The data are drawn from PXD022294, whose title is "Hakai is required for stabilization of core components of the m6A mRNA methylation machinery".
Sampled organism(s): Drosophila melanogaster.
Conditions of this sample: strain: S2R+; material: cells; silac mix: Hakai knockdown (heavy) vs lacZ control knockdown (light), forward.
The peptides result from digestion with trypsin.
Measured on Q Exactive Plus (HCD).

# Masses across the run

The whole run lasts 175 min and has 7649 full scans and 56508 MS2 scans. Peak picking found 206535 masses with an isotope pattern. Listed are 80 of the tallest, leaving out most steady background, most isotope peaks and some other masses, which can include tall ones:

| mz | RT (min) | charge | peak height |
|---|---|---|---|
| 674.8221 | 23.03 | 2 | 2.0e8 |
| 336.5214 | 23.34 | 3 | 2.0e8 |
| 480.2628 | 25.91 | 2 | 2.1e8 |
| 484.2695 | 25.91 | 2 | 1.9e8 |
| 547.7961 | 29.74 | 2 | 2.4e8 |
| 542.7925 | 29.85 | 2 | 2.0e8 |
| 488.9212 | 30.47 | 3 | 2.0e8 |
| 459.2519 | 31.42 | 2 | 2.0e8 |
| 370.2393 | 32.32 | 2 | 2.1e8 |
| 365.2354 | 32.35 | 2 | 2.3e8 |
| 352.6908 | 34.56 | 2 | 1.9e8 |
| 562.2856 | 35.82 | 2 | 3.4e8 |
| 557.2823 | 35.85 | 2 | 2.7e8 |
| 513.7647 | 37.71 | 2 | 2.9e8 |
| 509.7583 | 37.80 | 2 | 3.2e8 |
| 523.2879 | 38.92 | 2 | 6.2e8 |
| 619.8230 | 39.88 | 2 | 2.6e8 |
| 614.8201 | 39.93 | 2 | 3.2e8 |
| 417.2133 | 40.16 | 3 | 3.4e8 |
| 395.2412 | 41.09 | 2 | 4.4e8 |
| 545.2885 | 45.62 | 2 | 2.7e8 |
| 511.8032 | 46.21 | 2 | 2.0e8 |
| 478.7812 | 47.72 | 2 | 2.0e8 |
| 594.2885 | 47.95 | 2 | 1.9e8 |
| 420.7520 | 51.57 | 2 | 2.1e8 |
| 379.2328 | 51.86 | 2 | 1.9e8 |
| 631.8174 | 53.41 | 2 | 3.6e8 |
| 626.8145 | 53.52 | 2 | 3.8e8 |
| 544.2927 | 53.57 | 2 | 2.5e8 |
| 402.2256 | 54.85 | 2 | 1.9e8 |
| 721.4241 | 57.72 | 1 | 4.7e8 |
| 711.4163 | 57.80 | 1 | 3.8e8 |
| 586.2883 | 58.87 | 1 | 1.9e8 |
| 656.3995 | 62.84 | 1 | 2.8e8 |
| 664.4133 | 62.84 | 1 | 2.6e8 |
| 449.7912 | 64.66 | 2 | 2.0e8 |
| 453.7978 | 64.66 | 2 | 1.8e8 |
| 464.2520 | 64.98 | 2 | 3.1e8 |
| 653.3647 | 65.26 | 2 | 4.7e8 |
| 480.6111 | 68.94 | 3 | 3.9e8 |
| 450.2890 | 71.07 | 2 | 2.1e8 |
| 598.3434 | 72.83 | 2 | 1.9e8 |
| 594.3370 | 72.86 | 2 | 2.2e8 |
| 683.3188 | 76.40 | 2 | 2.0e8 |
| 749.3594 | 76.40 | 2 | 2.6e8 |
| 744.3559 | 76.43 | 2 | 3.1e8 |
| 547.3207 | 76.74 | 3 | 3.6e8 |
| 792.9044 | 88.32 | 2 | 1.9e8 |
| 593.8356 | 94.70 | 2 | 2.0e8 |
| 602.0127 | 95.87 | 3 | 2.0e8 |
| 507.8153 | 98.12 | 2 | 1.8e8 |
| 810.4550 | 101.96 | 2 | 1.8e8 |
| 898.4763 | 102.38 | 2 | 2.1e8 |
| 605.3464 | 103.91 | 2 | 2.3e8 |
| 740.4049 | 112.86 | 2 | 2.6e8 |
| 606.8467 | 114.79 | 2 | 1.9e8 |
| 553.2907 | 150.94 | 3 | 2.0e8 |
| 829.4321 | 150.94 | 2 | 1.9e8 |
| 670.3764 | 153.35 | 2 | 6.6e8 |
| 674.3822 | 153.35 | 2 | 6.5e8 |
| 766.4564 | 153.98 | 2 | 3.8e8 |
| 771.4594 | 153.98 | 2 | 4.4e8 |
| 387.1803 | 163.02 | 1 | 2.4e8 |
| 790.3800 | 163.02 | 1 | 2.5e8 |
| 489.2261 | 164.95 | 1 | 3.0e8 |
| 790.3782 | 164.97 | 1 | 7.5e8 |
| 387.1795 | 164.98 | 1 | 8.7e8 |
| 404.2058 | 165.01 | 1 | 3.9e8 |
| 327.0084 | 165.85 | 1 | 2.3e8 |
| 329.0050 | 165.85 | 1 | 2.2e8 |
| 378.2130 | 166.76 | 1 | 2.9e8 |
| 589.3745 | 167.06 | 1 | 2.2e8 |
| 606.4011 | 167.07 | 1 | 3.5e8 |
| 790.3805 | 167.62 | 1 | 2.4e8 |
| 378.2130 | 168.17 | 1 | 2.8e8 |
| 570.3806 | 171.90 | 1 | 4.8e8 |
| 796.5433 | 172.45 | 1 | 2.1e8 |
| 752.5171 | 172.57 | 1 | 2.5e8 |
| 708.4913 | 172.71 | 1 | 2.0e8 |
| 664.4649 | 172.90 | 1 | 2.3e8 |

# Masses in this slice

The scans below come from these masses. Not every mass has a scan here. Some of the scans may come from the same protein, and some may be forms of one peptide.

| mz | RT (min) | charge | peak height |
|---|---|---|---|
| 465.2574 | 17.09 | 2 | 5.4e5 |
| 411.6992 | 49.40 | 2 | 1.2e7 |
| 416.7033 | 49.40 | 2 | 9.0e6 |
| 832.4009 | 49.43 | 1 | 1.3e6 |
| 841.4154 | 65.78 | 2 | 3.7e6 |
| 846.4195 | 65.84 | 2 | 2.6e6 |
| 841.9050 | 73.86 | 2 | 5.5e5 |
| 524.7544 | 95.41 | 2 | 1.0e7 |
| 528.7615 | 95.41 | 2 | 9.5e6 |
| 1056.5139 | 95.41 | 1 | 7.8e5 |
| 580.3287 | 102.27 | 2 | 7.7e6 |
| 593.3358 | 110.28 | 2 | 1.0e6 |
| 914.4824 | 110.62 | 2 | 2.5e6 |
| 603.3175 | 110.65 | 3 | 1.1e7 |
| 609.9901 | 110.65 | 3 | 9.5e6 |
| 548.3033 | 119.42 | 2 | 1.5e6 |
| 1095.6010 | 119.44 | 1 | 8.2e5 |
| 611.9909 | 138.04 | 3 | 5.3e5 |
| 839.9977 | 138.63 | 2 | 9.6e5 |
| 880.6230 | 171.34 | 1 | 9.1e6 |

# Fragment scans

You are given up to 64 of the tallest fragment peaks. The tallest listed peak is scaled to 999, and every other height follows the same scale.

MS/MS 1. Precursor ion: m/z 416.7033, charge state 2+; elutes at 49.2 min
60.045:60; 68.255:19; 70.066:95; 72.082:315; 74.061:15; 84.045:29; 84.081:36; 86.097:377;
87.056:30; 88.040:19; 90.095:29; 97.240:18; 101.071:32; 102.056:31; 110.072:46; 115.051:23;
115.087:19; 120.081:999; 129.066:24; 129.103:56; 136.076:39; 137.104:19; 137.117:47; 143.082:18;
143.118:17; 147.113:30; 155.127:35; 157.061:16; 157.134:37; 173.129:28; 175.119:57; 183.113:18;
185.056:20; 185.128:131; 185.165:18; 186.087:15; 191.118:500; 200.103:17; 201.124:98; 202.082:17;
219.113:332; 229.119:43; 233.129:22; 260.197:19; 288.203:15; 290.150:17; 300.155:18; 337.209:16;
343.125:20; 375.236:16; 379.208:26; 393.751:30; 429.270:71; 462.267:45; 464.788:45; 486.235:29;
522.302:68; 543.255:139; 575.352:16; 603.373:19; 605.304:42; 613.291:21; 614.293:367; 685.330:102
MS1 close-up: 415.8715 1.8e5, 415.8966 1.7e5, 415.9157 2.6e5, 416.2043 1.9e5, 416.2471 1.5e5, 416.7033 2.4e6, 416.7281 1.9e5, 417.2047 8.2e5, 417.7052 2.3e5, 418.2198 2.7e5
Best hit: FAAGWDR[+10.0083]
Reliability: very strong
Protein: Molybdenum cofactor synthesis protein cinnamon (cin, P39205)
Assigned peaks: 88.040 is imm(D) | 101.071 is int AG-CO | 115.087 is int AA-CO | 120.081 is imm(F) | 129.066 is int AG | 143.082 is int AA | 185.128 is y1 | 191.118 is a2 | 200.103 is int AAG | 219.113 is b2 | 290.150 is b3 | 300.155 is y2 | 486.235 is y3 | 543.255 is y4 | 614.293 is y5 | 685.330 is y6

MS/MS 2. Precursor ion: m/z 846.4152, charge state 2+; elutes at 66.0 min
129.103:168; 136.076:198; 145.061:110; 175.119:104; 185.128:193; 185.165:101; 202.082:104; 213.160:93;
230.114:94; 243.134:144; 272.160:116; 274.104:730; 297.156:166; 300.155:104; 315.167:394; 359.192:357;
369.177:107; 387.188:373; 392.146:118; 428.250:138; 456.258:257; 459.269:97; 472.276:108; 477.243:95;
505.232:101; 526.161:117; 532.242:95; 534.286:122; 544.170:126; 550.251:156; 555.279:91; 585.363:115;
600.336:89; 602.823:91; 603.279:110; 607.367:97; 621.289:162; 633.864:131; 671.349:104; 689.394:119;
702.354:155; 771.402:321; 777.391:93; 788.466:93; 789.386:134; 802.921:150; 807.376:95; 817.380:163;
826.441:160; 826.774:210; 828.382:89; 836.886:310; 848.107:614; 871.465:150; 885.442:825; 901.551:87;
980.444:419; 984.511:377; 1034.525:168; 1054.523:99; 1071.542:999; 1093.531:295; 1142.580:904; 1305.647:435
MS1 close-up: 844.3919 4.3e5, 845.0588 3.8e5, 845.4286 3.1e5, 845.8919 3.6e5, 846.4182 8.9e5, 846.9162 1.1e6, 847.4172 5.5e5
Best hit: SGELYASVNGNQISSR[+10.0083]
Reliability: very strong
Protein: Molybdenum cofactor synthesis protein cinnamon (cin, P39205)
Assigned peaks: 136.076 is imm(Y) | 145.061 is b2 | 185.128 is y1 | 243.134 is int EL | 272.160 is y2 | 274.104 is b3 | 300.155 is int GEL | 359.192 is y3 | 369.177 is b4-H2O | 387.188 is b4 | 472.276 is y4 | 532.242 is b5-H2O | 550.251 is b5 | 600.336 is y5 | 603.279 is b6-H2O | 621.289 is b6 | 771.402 is y7 | 789.386 is b8-H2O | 885.442 is y8 | 984.511 is y9 | 1054.523 is y10-NH3 | 1071.542 is y10 | 1142.580 is y11 | 1305.647 is y12

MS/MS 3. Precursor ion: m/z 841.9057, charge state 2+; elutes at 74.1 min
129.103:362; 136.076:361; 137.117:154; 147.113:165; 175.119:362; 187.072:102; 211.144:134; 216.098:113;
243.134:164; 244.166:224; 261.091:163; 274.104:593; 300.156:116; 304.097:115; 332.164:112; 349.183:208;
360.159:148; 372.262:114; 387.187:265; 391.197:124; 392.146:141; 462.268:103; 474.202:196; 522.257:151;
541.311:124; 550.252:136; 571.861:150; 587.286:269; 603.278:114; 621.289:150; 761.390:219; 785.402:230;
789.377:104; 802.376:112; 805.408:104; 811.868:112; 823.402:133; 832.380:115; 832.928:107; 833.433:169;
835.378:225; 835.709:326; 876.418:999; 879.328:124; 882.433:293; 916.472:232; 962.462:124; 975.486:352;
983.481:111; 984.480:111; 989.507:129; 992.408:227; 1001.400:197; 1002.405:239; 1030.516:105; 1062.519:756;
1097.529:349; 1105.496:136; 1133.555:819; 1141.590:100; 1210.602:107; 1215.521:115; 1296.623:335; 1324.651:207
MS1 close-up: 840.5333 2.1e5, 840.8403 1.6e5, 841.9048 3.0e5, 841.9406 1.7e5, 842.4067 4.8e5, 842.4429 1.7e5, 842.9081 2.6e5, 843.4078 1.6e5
Against scan 2, this peptide measures about 9.02 Da lighter. Shared peaks include scan 2's b3, b4, b5 and b6. Moved by the same mass: that scan's y8 to 876.418, y9 to 975.486, y10 to 1062.519, y11 to 1133.555, y12 to 1296.623.
Best hit: SGELYASVN[+0.9840]GNQISSR
Reliability: very strong
Protein: Molybdenum cofactor synthesis protein cinnamon (cin, P39205)
Assigned peaks: 136.076 is imm(Y) | 175.119 is y1 | 187.072 is int GE | 243.134 is int EL | 274.104 is b3 | 300.156 is int GEL | 349.183 is y3 | 387.187 is b4 | 462.268 is y4 | 522.257 is a5 | 550.252 is b5 | 603.278 is b6-H2O | 621.289 is b6 | 761.390 is y7 | 789.377 is b8-H2O | 876.418 is y8 | 975.486 is y9 | 1062.519 is y10 | 1133.555 is y11 | 1296.623 is y12

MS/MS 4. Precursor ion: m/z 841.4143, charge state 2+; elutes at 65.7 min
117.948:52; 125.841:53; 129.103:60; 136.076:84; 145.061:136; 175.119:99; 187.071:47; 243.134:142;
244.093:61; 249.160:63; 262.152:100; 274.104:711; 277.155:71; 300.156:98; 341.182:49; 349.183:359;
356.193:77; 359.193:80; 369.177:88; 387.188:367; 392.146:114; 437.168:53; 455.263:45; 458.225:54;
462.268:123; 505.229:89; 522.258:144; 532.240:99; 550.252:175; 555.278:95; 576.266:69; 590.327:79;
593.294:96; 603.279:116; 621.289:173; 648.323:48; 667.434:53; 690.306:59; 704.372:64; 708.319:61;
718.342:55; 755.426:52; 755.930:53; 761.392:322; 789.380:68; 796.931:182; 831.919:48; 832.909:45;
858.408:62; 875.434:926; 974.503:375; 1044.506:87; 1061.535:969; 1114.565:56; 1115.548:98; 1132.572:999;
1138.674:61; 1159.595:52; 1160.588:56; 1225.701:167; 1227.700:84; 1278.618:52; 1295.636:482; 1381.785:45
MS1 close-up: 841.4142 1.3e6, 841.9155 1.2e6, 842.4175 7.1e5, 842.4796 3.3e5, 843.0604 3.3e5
Against scan 3, the neutral mass is about 0.98 Da lighter. Shared peaks include scan 3's b3, b4, b5, b6, y1, y3, y4 and y7. Moved by the same mass: scan 3's y8 to 875.434, y9 to 974.503, y10 to 1061.535, y11 to 1132.572, y12 to 1295.636.
Best hit: SGELYASVNGNQISSR
Reliability: very strong
Protein: Molybdenum cofactor synthesis protein cinnamon (cin, P39205)
Assigned peaks: 136.076 is imm(Y) | 145.061 is b2 | 175.119 is y1 | 187.071 is int GE | 243.134 is int EL | 249.160 is int LY-CO | 262.152 is y2 | 274.104 is b3 | 277.155 is int LY | 300.156 is int GEL | 349.183 is y3 | 356.193 is int NQI | 359.193 is a4 | 369.177 is b4-H2O | 387.188 is b4 | 462.268 is y4 | 522.258 is a5 | 532.240 is b5-H2O | 550.252 is b5 | 590.327 is y5 | 593.294 is a6 | 603.279 is b6-H2O | 621.289 is b6 | 648.323 is y12^2 | 690.306 is b7-H2O | 704.372 is y6 | 708.319 is b7 | 761.392 is y7 | 789.380 is b8-H2O | 858.408 is y8-NH3 | 875.434 is y8 | 974.503 is y9 | 1044.506 is y10-NH3 | 1061.535 is y10 | 1114.565 is y11-H2O | 1115.548 is y11-NH3 | 1132.572 is y11 | 1278.618 is y12-NH3 | 1295.636 is y12

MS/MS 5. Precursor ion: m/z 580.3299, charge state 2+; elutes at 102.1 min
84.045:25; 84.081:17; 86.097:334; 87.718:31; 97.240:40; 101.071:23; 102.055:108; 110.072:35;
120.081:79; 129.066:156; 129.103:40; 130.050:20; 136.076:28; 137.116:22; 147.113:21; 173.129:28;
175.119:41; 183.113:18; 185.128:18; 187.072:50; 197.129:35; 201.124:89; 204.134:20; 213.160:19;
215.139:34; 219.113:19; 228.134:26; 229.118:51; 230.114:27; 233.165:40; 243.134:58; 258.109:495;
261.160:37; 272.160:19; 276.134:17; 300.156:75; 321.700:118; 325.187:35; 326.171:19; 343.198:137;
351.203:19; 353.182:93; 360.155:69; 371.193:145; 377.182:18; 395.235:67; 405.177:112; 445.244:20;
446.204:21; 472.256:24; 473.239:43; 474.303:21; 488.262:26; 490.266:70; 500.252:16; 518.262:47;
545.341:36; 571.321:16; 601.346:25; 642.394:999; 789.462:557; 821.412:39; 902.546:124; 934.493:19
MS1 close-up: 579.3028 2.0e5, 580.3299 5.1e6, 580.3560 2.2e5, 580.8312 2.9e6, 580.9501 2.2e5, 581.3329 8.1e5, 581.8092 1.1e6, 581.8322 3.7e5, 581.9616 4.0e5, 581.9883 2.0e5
Best hit: AGEIFPASVLR
Reliability: very strong
Protein: Molybdenum cofactor synthesis protein cinnamon (cin, P39205)
Assigned peaks: 84.045 is imm(E-H2O) | 86.097 is imm(L/I) | 101.071 is a2 | 102.055 is imm(E) | 120.081 is imm(F) | 129.066 is b2 | 175.119 is y1 | 187.072 is int GE | 213.160 is int VL | 215.139 is int EI-CO | 230.114 is a3 | 233.165 is int IF-CO | 243.134 is int EI | 258.109 is b3 | 261.160 is int IF | 300.156 is int GEI | 321.700 is y6^2 | 343.198 is a4 | 353.182 is b4-H2O | 371.193 is b4 | 395.235 is y7^2 | 474.303 is y4 | 490.266 is a5 | 500.252 is b5-H2O | 518.262 is b5 | 545.341 is y5 | 571.321 is p-H2O^2 | 642.394 is y6 | 789.462 is y7 | 902.546 is y8

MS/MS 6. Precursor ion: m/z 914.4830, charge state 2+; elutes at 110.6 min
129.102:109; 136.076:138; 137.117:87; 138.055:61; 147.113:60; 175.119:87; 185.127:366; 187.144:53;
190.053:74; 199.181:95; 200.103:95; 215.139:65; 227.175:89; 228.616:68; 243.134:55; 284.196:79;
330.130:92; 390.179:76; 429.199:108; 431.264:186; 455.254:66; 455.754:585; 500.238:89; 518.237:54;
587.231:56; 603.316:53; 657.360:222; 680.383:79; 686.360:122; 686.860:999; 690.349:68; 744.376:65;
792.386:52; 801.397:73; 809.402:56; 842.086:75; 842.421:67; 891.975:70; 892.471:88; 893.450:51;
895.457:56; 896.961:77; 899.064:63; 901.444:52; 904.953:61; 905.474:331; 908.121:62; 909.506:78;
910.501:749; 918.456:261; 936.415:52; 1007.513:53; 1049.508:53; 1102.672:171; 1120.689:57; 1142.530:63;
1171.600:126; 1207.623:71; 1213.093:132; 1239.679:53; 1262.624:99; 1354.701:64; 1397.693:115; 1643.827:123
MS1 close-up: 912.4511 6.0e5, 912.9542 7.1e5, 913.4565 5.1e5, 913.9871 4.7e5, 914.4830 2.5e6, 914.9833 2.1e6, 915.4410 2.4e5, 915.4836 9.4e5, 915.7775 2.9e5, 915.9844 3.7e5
Best hit: LLNDFSLDSR[+10.0083]PEFVR[+10.0083]
Reliability: very strong
Protein: Molybdenum cofactor synthesis protein cinnamon (cin, P39205)
Assigned peaks: 185.127 is y1 | 199.181 is a2 | 227.175 is b2 | 284.196 is y2 | 431.264 is y3 | 455.754 is y7^2 | 603.316 is b5 | 657.360 is y5 | 686.860 is y11^2 | 690.349 is b6 | 744.376 is y12^2 | 792.386 is y13-H2O^2 | 801.397 is y13^2 | 905.474 is p-H2O^2 | 910.501 is y7 | 918.456 is b8 | 1007.513 is y8-H2O | 1171.600 is b10 | 1207.623 is y10-H2O | 1354.701 is y11-H2O | 1397.693 is b12 | 1643.827 is b14

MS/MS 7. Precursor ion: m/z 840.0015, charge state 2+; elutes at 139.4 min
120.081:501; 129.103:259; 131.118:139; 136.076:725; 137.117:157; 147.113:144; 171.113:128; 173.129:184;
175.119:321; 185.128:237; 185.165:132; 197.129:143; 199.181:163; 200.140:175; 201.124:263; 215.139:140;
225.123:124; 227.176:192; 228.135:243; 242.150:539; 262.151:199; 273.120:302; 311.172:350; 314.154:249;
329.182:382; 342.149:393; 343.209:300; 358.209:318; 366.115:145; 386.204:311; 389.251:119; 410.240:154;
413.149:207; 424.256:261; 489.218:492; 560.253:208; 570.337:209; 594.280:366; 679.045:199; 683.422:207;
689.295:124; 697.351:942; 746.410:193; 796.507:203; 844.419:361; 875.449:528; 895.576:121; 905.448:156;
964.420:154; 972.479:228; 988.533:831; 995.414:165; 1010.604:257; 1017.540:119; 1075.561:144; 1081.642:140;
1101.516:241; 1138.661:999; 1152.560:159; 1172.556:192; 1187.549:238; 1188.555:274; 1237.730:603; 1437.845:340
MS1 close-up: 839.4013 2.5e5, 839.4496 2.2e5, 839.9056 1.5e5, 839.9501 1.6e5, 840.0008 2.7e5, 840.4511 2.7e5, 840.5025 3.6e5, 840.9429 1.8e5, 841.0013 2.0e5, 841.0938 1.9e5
Best hit: LQSIVGADVLINLPAR
Reliability: very strong
Protein: Molybdenum cofactor synthesis protein cinnamon (cin, P39205)
Assigned peaks: 175.119 is y1 | 225.123 is b2-NH3 | 228.135 is int VGA | 242.150 is b2 | 311.172 is b3-H2O | 329.182 is b3 | 343.209 is y3 | 424.256 is b4-H2O | 570.337 is y5 | 683.422 is y6 | 796.507 is y7 | 895.576 is y8 | 1010.604 is y9 | 1081.642 is y10 | 1138.661 is y11 | 1237.730 is y12 | 1437.845 is y14

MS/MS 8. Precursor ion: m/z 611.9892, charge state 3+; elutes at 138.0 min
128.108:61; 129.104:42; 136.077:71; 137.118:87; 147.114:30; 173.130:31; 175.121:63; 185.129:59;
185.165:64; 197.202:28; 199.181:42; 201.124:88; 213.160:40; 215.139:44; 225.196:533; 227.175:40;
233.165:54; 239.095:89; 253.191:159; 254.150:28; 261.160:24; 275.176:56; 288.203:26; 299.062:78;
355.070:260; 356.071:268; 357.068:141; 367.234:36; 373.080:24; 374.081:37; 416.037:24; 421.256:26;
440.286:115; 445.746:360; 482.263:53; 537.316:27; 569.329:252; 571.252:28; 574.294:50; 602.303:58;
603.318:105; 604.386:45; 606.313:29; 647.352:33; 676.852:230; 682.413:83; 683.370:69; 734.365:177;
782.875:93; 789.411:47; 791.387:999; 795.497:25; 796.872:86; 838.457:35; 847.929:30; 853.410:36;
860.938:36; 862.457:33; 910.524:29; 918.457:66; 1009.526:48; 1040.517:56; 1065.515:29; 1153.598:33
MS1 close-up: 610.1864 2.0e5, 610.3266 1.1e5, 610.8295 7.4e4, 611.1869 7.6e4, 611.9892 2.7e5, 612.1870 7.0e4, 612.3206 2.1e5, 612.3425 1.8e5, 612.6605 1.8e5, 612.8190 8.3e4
Best hit: [+26.0157]-LLNDFSLDSRPEFVR
Reliability: moderate
Protein: Molybdenum cofactor synthesis protein cinnamon (cin, P39205), if the peptide is right
Assigned peaks: 173.130 is int SL-CO | 175.121 is y1 | 201.124 is int SL | 225.196 is a2 | 253.191 is b2 | 367.234 is b3 | 421.256 is y3 | 445.746 is y7^2 | 482.263 is b4 | 603.318 is y10^2 | 606.313 is p-NH3^3 | 647.352 is y5 | 676.852 is y11^2 | 734.365 is y12^2 | 782.875 is y13-NH3^2 | 791.387 is y13^2 | 847.929 is y14^2

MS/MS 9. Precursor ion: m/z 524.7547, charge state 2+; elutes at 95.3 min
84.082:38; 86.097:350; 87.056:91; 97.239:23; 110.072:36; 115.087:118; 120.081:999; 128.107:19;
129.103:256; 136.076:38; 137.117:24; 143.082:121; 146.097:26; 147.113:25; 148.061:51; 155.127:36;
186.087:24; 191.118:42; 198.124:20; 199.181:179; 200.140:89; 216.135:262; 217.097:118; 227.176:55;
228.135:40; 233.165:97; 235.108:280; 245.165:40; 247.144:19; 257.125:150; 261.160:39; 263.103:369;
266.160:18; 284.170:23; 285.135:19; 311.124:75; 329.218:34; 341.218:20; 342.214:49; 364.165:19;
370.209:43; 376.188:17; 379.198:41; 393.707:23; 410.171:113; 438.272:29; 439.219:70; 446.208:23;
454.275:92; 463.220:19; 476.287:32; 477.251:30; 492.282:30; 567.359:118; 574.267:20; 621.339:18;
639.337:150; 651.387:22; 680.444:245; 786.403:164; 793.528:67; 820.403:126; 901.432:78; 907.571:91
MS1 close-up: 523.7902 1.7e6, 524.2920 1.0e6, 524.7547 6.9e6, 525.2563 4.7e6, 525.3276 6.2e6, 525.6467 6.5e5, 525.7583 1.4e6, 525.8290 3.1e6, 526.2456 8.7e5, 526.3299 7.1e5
Best hit: FDFISKYE
Reliability: very strong
Protein: Molybdenum cofactor synthesis protein cinnamon (cin, P39205)
Assigned peaks: 84.082 is imm(K-NH3) | 86.097 is imm(L/I) | 120.081 is imm(F) | 136.076 is imm(Y) | 148.061 is y1 | 198.124 is int SK-H2O | 216.135 is int SK | 233.165 is int FI-CO | 235.108 is a2 | 261.160 is int FI | 263.103 is b2 | 311.124 is y2 | 329.218 is int ISK | 376.188 is int DFI | 379.198 is int SKY | 393.707 is y6^2 | 410.171 is b3 | 439.219 is y3 | 463.220 is int DFIS | 476.287 is int FISK | 492.282 is int ISKY | 639.337 is y5 | 786.403 is y6

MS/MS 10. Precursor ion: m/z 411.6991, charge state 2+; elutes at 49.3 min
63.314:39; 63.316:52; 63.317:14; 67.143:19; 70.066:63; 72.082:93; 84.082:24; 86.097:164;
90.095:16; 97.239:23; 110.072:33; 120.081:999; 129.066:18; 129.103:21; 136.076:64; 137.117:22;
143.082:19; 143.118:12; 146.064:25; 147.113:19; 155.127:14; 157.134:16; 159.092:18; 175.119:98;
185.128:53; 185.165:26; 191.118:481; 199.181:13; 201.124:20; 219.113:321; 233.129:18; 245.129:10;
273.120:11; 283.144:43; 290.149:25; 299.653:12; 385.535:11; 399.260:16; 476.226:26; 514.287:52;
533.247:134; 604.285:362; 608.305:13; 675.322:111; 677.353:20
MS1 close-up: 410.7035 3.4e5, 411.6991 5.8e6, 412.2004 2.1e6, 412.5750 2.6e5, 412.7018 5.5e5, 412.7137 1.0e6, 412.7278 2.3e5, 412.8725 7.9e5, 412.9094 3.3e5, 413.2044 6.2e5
Compared with scan 1, this peptide measures about 10.01 Da lighter. The peaks in common include that scan's b2 and b3. Moved by the same mass: that scan's y1 to 175.119, y3 to 476.226, y5 to 604.285, y6 to 675.322.
Best hit: FAAGWDR
Reliability: very strong
Protein: Molybdenum cofactor synthesis protein cinnamon (cin, P39205)
Assigned peaks: 120.081 is imm(F) | 129.066 is int AG | 143.082 is int AA | 159.092 is imm(W) | 175.119 is y1 | 191.118 is a2 | 219.113 is b2 | 273.120 is y2-NH3 | 290.149 is b3 | 476.226 is y3 | 533.247 is b5 | 604.285 is y5 | 675.322 is y6

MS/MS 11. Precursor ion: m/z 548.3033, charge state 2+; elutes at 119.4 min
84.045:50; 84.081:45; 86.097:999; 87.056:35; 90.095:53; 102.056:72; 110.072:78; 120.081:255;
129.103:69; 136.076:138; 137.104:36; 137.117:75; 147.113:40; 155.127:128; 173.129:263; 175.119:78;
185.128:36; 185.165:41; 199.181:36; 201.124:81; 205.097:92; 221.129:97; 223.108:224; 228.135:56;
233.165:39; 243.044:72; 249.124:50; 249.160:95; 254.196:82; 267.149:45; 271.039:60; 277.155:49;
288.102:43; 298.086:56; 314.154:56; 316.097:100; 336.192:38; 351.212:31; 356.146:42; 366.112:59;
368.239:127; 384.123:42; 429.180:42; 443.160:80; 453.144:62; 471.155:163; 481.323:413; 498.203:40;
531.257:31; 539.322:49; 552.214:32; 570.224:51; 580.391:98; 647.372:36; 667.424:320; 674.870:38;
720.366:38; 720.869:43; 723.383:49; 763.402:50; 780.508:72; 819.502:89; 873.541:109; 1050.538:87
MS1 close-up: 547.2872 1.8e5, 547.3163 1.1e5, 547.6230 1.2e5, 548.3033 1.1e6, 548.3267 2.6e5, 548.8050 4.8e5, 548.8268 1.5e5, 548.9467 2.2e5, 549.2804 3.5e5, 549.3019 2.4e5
Best hit: C[+125.0477]SLSVLNVK[+8.0142]
Reliability: very strong
Protein: Molybdenum cofactor synthesis protein cinnamon (cin, P39205)
Assigned peaks: 86.097 is imm(L/I) | 87.056 is imm(N) | 137.117 is y1-H2O | 155.127 is y1 | 173.129 is int SL-CO | 201.124 is int SL | 228.135 is int LN | 254.196 is y2 | 288.102 is a2 | 298.086 is b2-H2O | 316.097 is b2 | 351.212 is y3-NH3 | 368.239 is y3 | 429.180 is b3 | 481.323 is y4 | 498.203 is b4-H2O | 580.391 is y5 | 667.424 is y6 | 780.508 is y7

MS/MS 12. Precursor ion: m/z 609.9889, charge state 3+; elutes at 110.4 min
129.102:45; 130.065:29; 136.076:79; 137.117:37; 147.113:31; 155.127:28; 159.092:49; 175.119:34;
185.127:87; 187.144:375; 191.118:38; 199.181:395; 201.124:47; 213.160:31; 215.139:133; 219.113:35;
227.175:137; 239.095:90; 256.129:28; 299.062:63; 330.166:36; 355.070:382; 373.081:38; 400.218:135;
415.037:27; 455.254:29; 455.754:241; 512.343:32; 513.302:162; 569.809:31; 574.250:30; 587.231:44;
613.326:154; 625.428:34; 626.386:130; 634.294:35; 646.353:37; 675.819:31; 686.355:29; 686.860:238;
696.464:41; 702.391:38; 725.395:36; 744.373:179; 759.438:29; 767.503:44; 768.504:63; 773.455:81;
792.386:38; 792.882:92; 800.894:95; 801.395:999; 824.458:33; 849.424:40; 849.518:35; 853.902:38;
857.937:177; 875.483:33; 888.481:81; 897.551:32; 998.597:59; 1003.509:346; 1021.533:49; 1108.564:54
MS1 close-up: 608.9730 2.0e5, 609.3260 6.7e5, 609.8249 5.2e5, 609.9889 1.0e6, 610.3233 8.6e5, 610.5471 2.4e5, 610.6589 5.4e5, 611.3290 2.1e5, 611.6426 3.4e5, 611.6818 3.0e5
Same neutral mass as scan 6, in a different charge state and at about the same time. The peaks in common include that scan's b2, y1, y7^2, y11^2, y12^2 and y13^2.
Best hit: LLNDFSLDSR[+10.0083]PEFVR[+10.0083]
Reliability: very strong
Protein: Molybdenum cofactor synthesis protein cinnamon (cin, P39205)
Assigned peaks: 185.127 is y1 | 199.181 is a2 | 201.124 is int SL | 227.175 is b2 | 455.754 is y7^2 | 569.809 is y9^2 | 613.326 is y10^2 | 686.860 is y11^2 | 744.373 is y12^2 | 792.386 is y13-H2O^2 | 792.882 is y13-NH3^2 | 801.395 is y13^2 | 849.424 is y14-NH3^2 | 857.937 is y14^2

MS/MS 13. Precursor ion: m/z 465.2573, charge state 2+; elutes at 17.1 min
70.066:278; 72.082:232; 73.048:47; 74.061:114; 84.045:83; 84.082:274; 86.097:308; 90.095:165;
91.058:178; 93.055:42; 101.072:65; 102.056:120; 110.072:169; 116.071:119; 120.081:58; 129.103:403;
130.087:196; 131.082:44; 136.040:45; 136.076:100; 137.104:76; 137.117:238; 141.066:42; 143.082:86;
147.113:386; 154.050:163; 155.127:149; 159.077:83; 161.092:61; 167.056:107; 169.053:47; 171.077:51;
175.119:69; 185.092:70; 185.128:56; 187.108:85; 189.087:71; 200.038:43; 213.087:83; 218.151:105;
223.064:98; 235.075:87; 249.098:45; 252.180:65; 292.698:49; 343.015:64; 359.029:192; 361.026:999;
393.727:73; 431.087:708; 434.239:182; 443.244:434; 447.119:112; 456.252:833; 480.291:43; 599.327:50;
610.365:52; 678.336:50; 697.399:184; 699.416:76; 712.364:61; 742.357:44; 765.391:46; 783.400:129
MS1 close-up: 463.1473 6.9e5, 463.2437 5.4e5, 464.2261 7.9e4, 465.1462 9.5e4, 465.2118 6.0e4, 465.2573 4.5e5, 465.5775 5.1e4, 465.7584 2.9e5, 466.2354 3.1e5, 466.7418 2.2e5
Best hit: [+42.0106]-TSDRPLAK
Reliability: strong
Protein: Molybdenum cofactor synthesis protein cinnamon (cin, P39205)
Assigned peaks: 70.066 is imm(P) | 74.061 is imm(T) | 84.082 is imm(K-NH3) | 86.097 is imm(L/I) | 116.071 is a1 | 129.103 is y1-H2O | 130.087 is y1-NH3 | 147.113 is y1 | 213.087 is b2-H2O | 218.151 is y2 | 292.698 is y5^2 | 393.727 is y7^2 | 456.252 is p-H2O^2 | 699.416 is y6 | 712.364 is b6 | 765.391 is b7-H2O | 783.400 is b7

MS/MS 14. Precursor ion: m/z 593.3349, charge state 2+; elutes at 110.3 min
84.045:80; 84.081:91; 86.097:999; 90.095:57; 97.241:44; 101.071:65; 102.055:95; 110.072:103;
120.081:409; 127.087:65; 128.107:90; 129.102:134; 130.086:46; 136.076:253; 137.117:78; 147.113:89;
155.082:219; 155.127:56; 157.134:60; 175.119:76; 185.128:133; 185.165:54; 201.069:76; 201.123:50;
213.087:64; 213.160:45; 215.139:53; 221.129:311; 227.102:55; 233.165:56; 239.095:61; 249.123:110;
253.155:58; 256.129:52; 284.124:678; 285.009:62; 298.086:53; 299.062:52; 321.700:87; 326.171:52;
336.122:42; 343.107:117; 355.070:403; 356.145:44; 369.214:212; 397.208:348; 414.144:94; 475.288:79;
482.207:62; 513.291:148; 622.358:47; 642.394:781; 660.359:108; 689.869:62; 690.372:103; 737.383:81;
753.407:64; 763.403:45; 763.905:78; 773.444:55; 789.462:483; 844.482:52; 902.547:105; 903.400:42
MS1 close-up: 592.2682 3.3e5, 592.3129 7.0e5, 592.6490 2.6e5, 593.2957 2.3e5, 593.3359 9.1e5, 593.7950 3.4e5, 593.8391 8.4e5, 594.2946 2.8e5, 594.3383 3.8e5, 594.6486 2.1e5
Relative to scan 5, this peptide measures about 26.01 Da heavier. Recurring here: scan 5's y1, y6, y6^2, y7 and y8. Shifted by that mass: scan 5's b2 to 155.082, b3 to 284.124, b4 to 397.208.
Best hit: [+26.0157]-AGEIFPASVLR
Reliability: moderate
Protein: Molybdenum cofactor synthesis protein cinnamon (cin, P39205), if the peptide is right
Assigned peaks: 84.045 is imm(E-H2O) | 86.097 is imm(L/I) | 102.055 is imm(E) | 120.081 is imm(F) | 127.087 is a2 | 155.082 is b2 | 175.119 is y1 | 185.165 is int VL-CO | 213.160 is int VL | 256.129 is a3 | 284.124 is b3 | 321.700 is y6^2 | 369.214 is a4 | 397.208 is b4 | 642.394 is y6 | 789.462 is y7 | 902.547 is y8

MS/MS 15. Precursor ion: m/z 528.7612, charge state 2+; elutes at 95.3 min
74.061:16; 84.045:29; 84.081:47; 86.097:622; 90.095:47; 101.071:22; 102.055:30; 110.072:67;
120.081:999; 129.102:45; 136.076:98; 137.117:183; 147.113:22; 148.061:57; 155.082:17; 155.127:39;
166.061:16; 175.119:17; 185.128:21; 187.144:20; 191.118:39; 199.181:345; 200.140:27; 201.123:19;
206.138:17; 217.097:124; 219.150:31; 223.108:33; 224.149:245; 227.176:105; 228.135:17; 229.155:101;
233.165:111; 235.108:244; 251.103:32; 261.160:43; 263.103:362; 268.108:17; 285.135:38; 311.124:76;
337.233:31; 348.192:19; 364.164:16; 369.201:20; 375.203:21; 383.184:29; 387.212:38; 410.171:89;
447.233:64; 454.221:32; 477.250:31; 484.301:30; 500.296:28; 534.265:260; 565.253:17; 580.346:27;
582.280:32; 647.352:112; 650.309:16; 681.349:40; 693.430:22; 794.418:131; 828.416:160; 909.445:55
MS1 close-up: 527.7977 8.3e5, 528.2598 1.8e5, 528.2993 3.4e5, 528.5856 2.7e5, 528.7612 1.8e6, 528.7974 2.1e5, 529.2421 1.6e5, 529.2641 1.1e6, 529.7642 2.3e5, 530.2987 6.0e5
Compared with scan 9, the neutral mass is about 8.01 Da heavier. Recurring here: that scan's b2, b3, y1 and y2. Shifted by that mass: that scan's y3 to 447.233, y5 to 647.352, y6 to 794.418.
Best hit: FDFISK[+8.0142]YE
Reliability: very strong
Protein: Molybdenum cofactor synthesis protein cinnamon (cin, P39205)
Assigned peaks: 84.045 is imm(E-H2O) | 86.097 is imm(L/I) | 102.055 is imm(E) | 120.081 is imm(F) | 136.076 is imm(Y) | 148.061 is y1 | 201.123 is int IS | 206.138 is int SK[+8.0142]-H2O | 224.149 is int SK[+8.0142] | 233.165 is int FI-CO | 235.108 is a2 | 261.160 is int FI | 263.103 is b2 | 311.124 is y2 | 337.233 is int ISK[+8.0142] | 348.192 is int FIS | 369.201 is int SK[+8.0142]Y-H2O | 387.212 is int SK[+8.0142]Y | 410.171 is b3 | 447.233 is y3 | 484.301 is int FISK[+8.0142] | 500.296 is int ISK[+8.0142]Y | 534.265 is y4 | 647.352 is y5 | 794.418 is y6

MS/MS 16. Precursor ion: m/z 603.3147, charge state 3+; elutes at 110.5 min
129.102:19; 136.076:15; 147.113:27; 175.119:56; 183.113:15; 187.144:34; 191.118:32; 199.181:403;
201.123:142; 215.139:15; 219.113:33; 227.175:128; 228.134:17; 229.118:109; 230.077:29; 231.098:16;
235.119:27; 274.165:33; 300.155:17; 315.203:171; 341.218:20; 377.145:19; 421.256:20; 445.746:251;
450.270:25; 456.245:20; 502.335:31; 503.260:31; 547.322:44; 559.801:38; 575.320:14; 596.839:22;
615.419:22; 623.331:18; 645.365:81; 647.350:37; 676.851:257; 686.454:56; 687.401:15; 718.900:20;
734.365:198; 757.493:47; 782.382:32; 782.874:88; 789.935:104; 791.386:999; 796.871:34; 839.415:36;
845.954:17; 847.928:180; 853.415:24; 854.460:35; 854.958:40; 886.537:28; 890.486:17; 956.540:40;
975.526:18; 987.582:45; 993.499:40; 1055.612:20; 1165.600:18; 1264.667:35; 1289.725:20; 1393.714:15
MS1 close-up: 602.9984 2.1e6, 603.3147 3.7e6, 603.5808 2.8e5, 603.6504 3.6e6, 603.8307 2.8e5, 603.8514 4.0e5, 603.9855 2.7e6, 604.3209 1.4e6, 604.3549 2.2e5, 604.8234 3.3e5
Against scan 12, the neutral mass is about 20.02 Da lighter. Recurring here: scan 12's b2. Moved by the same mass, divided by the ion's charge: scan 12's y7^2 to 445.746, y9^2 to 559.801, y11^2 to 676.851, y12^2 to 734.365, y13^2 to 791.386.
Best hit: LLNDFSLDSRPEFVR
Reliability: strong
Protein: Molybdenum cofactor synthesis protein cinnamon (cin, P39205)
Assigned peaks: 175.119 is y1 | 183.113 is int SL-H2O | 199.181 is a2 | 201.123 is int SL | 227.175 is b2 | 228.134 is int LN | 230.077 is int ND | 341.218 is b3 | 377.145 is int NDF | 421.256 is y3 | 445.746 is y7^2 | 456.245 is b4 | 503.260 is y8^2 | 559.801 is y9^2 | 647.350 is y5 | 676.851 is y11^2 | 734.365 is y12^2 | 782.382 is y13-H2O^2 | 782.874 is y13-NH3^2 | 791.386 is y13^2 | 839.415 is y14-NH3^2 | 847.928 is y14^2 | 890.486 is y7
Another precursor seems to contribute: VEAAFPHVSVDQLVPAK (3+), giving 147.113 is y1 | 229.118 is b2 | 300.155 is b3 | 315.203 is y3 | 956.540 is y9 | 1055.612 is y10 | 1289.725 is y12 | 1393.714 is b13

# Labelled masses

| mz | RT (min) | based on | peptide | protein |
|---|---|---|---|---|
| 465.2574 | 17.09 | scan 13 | [+42.0106]-TSDRPLAK | cin |
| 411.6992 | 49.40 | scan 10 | FAAGWDR | cin |
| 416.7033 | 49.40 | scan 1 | FAAGWDR[+10.0083] | cin |
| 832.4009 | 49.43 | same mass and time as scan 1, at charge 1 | FAAGWDR[+10.0083] | cin |
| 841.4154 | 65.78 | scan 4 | SGELYASVNGNQISSR | cin |
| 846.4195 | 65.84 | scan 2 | SGELYASVNGNQISSR[+10.0083] | cin |
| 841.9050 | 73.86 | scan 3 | SGELYASVN[+0.9840]GNQISSR | cin |
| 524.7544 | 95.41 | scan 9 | FDFISKYE | cin |
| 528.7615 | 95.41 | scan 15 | FDFISK[+8.0142]YE | cin |
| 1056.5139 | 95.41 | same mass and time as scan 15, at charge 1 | FDFISK[+8.0142]YE | cin |
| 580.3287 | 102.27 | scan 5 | AGEIFPASVLR | cin |
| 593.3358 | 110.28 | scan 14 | [+26.0157]-AGEIFPASVLR (uncertain) | cin, if the peptide is right |
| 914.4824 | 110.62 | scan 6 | LLNDFSLDSR[+10.0083]PEFVR[+10.0083] | cin |
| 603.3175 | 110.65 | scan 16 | LLNDFSLDSRPEFVR | cin |
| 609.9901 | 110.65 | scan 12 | LLNDFSLDSR[+10.0083]PEFVR[+10.0083] | cin |
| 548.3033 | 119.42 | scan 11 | C[+125.0477]SLSVLNVK[+8.0142] | cin |
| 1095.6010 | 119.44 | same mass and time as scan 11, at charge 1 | C[+125.0477]SLSVLNVK[+8.0142] | cin |
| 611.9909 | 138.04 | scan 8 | [+26.0157]-LLNDFSLDSRPEFVR (uncertain) | cin, if the peptide is right |
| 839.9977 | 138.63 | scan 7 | LQSIVGADVLINLPAR | cin |
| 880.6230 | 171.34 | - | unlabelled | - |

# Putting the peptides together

- Scans 1, 2, 3, 4, 5, 6, 7, 9, 10, 11, 12, 13, 15 and 16: 8 peptides of Molybdenum cofactor synthesis protein cinnamon (cin, P39205). These scans cover residues 504-510, 513-536 and 543-601 of its 601 residues. Scans 8 and 14 may belong here too.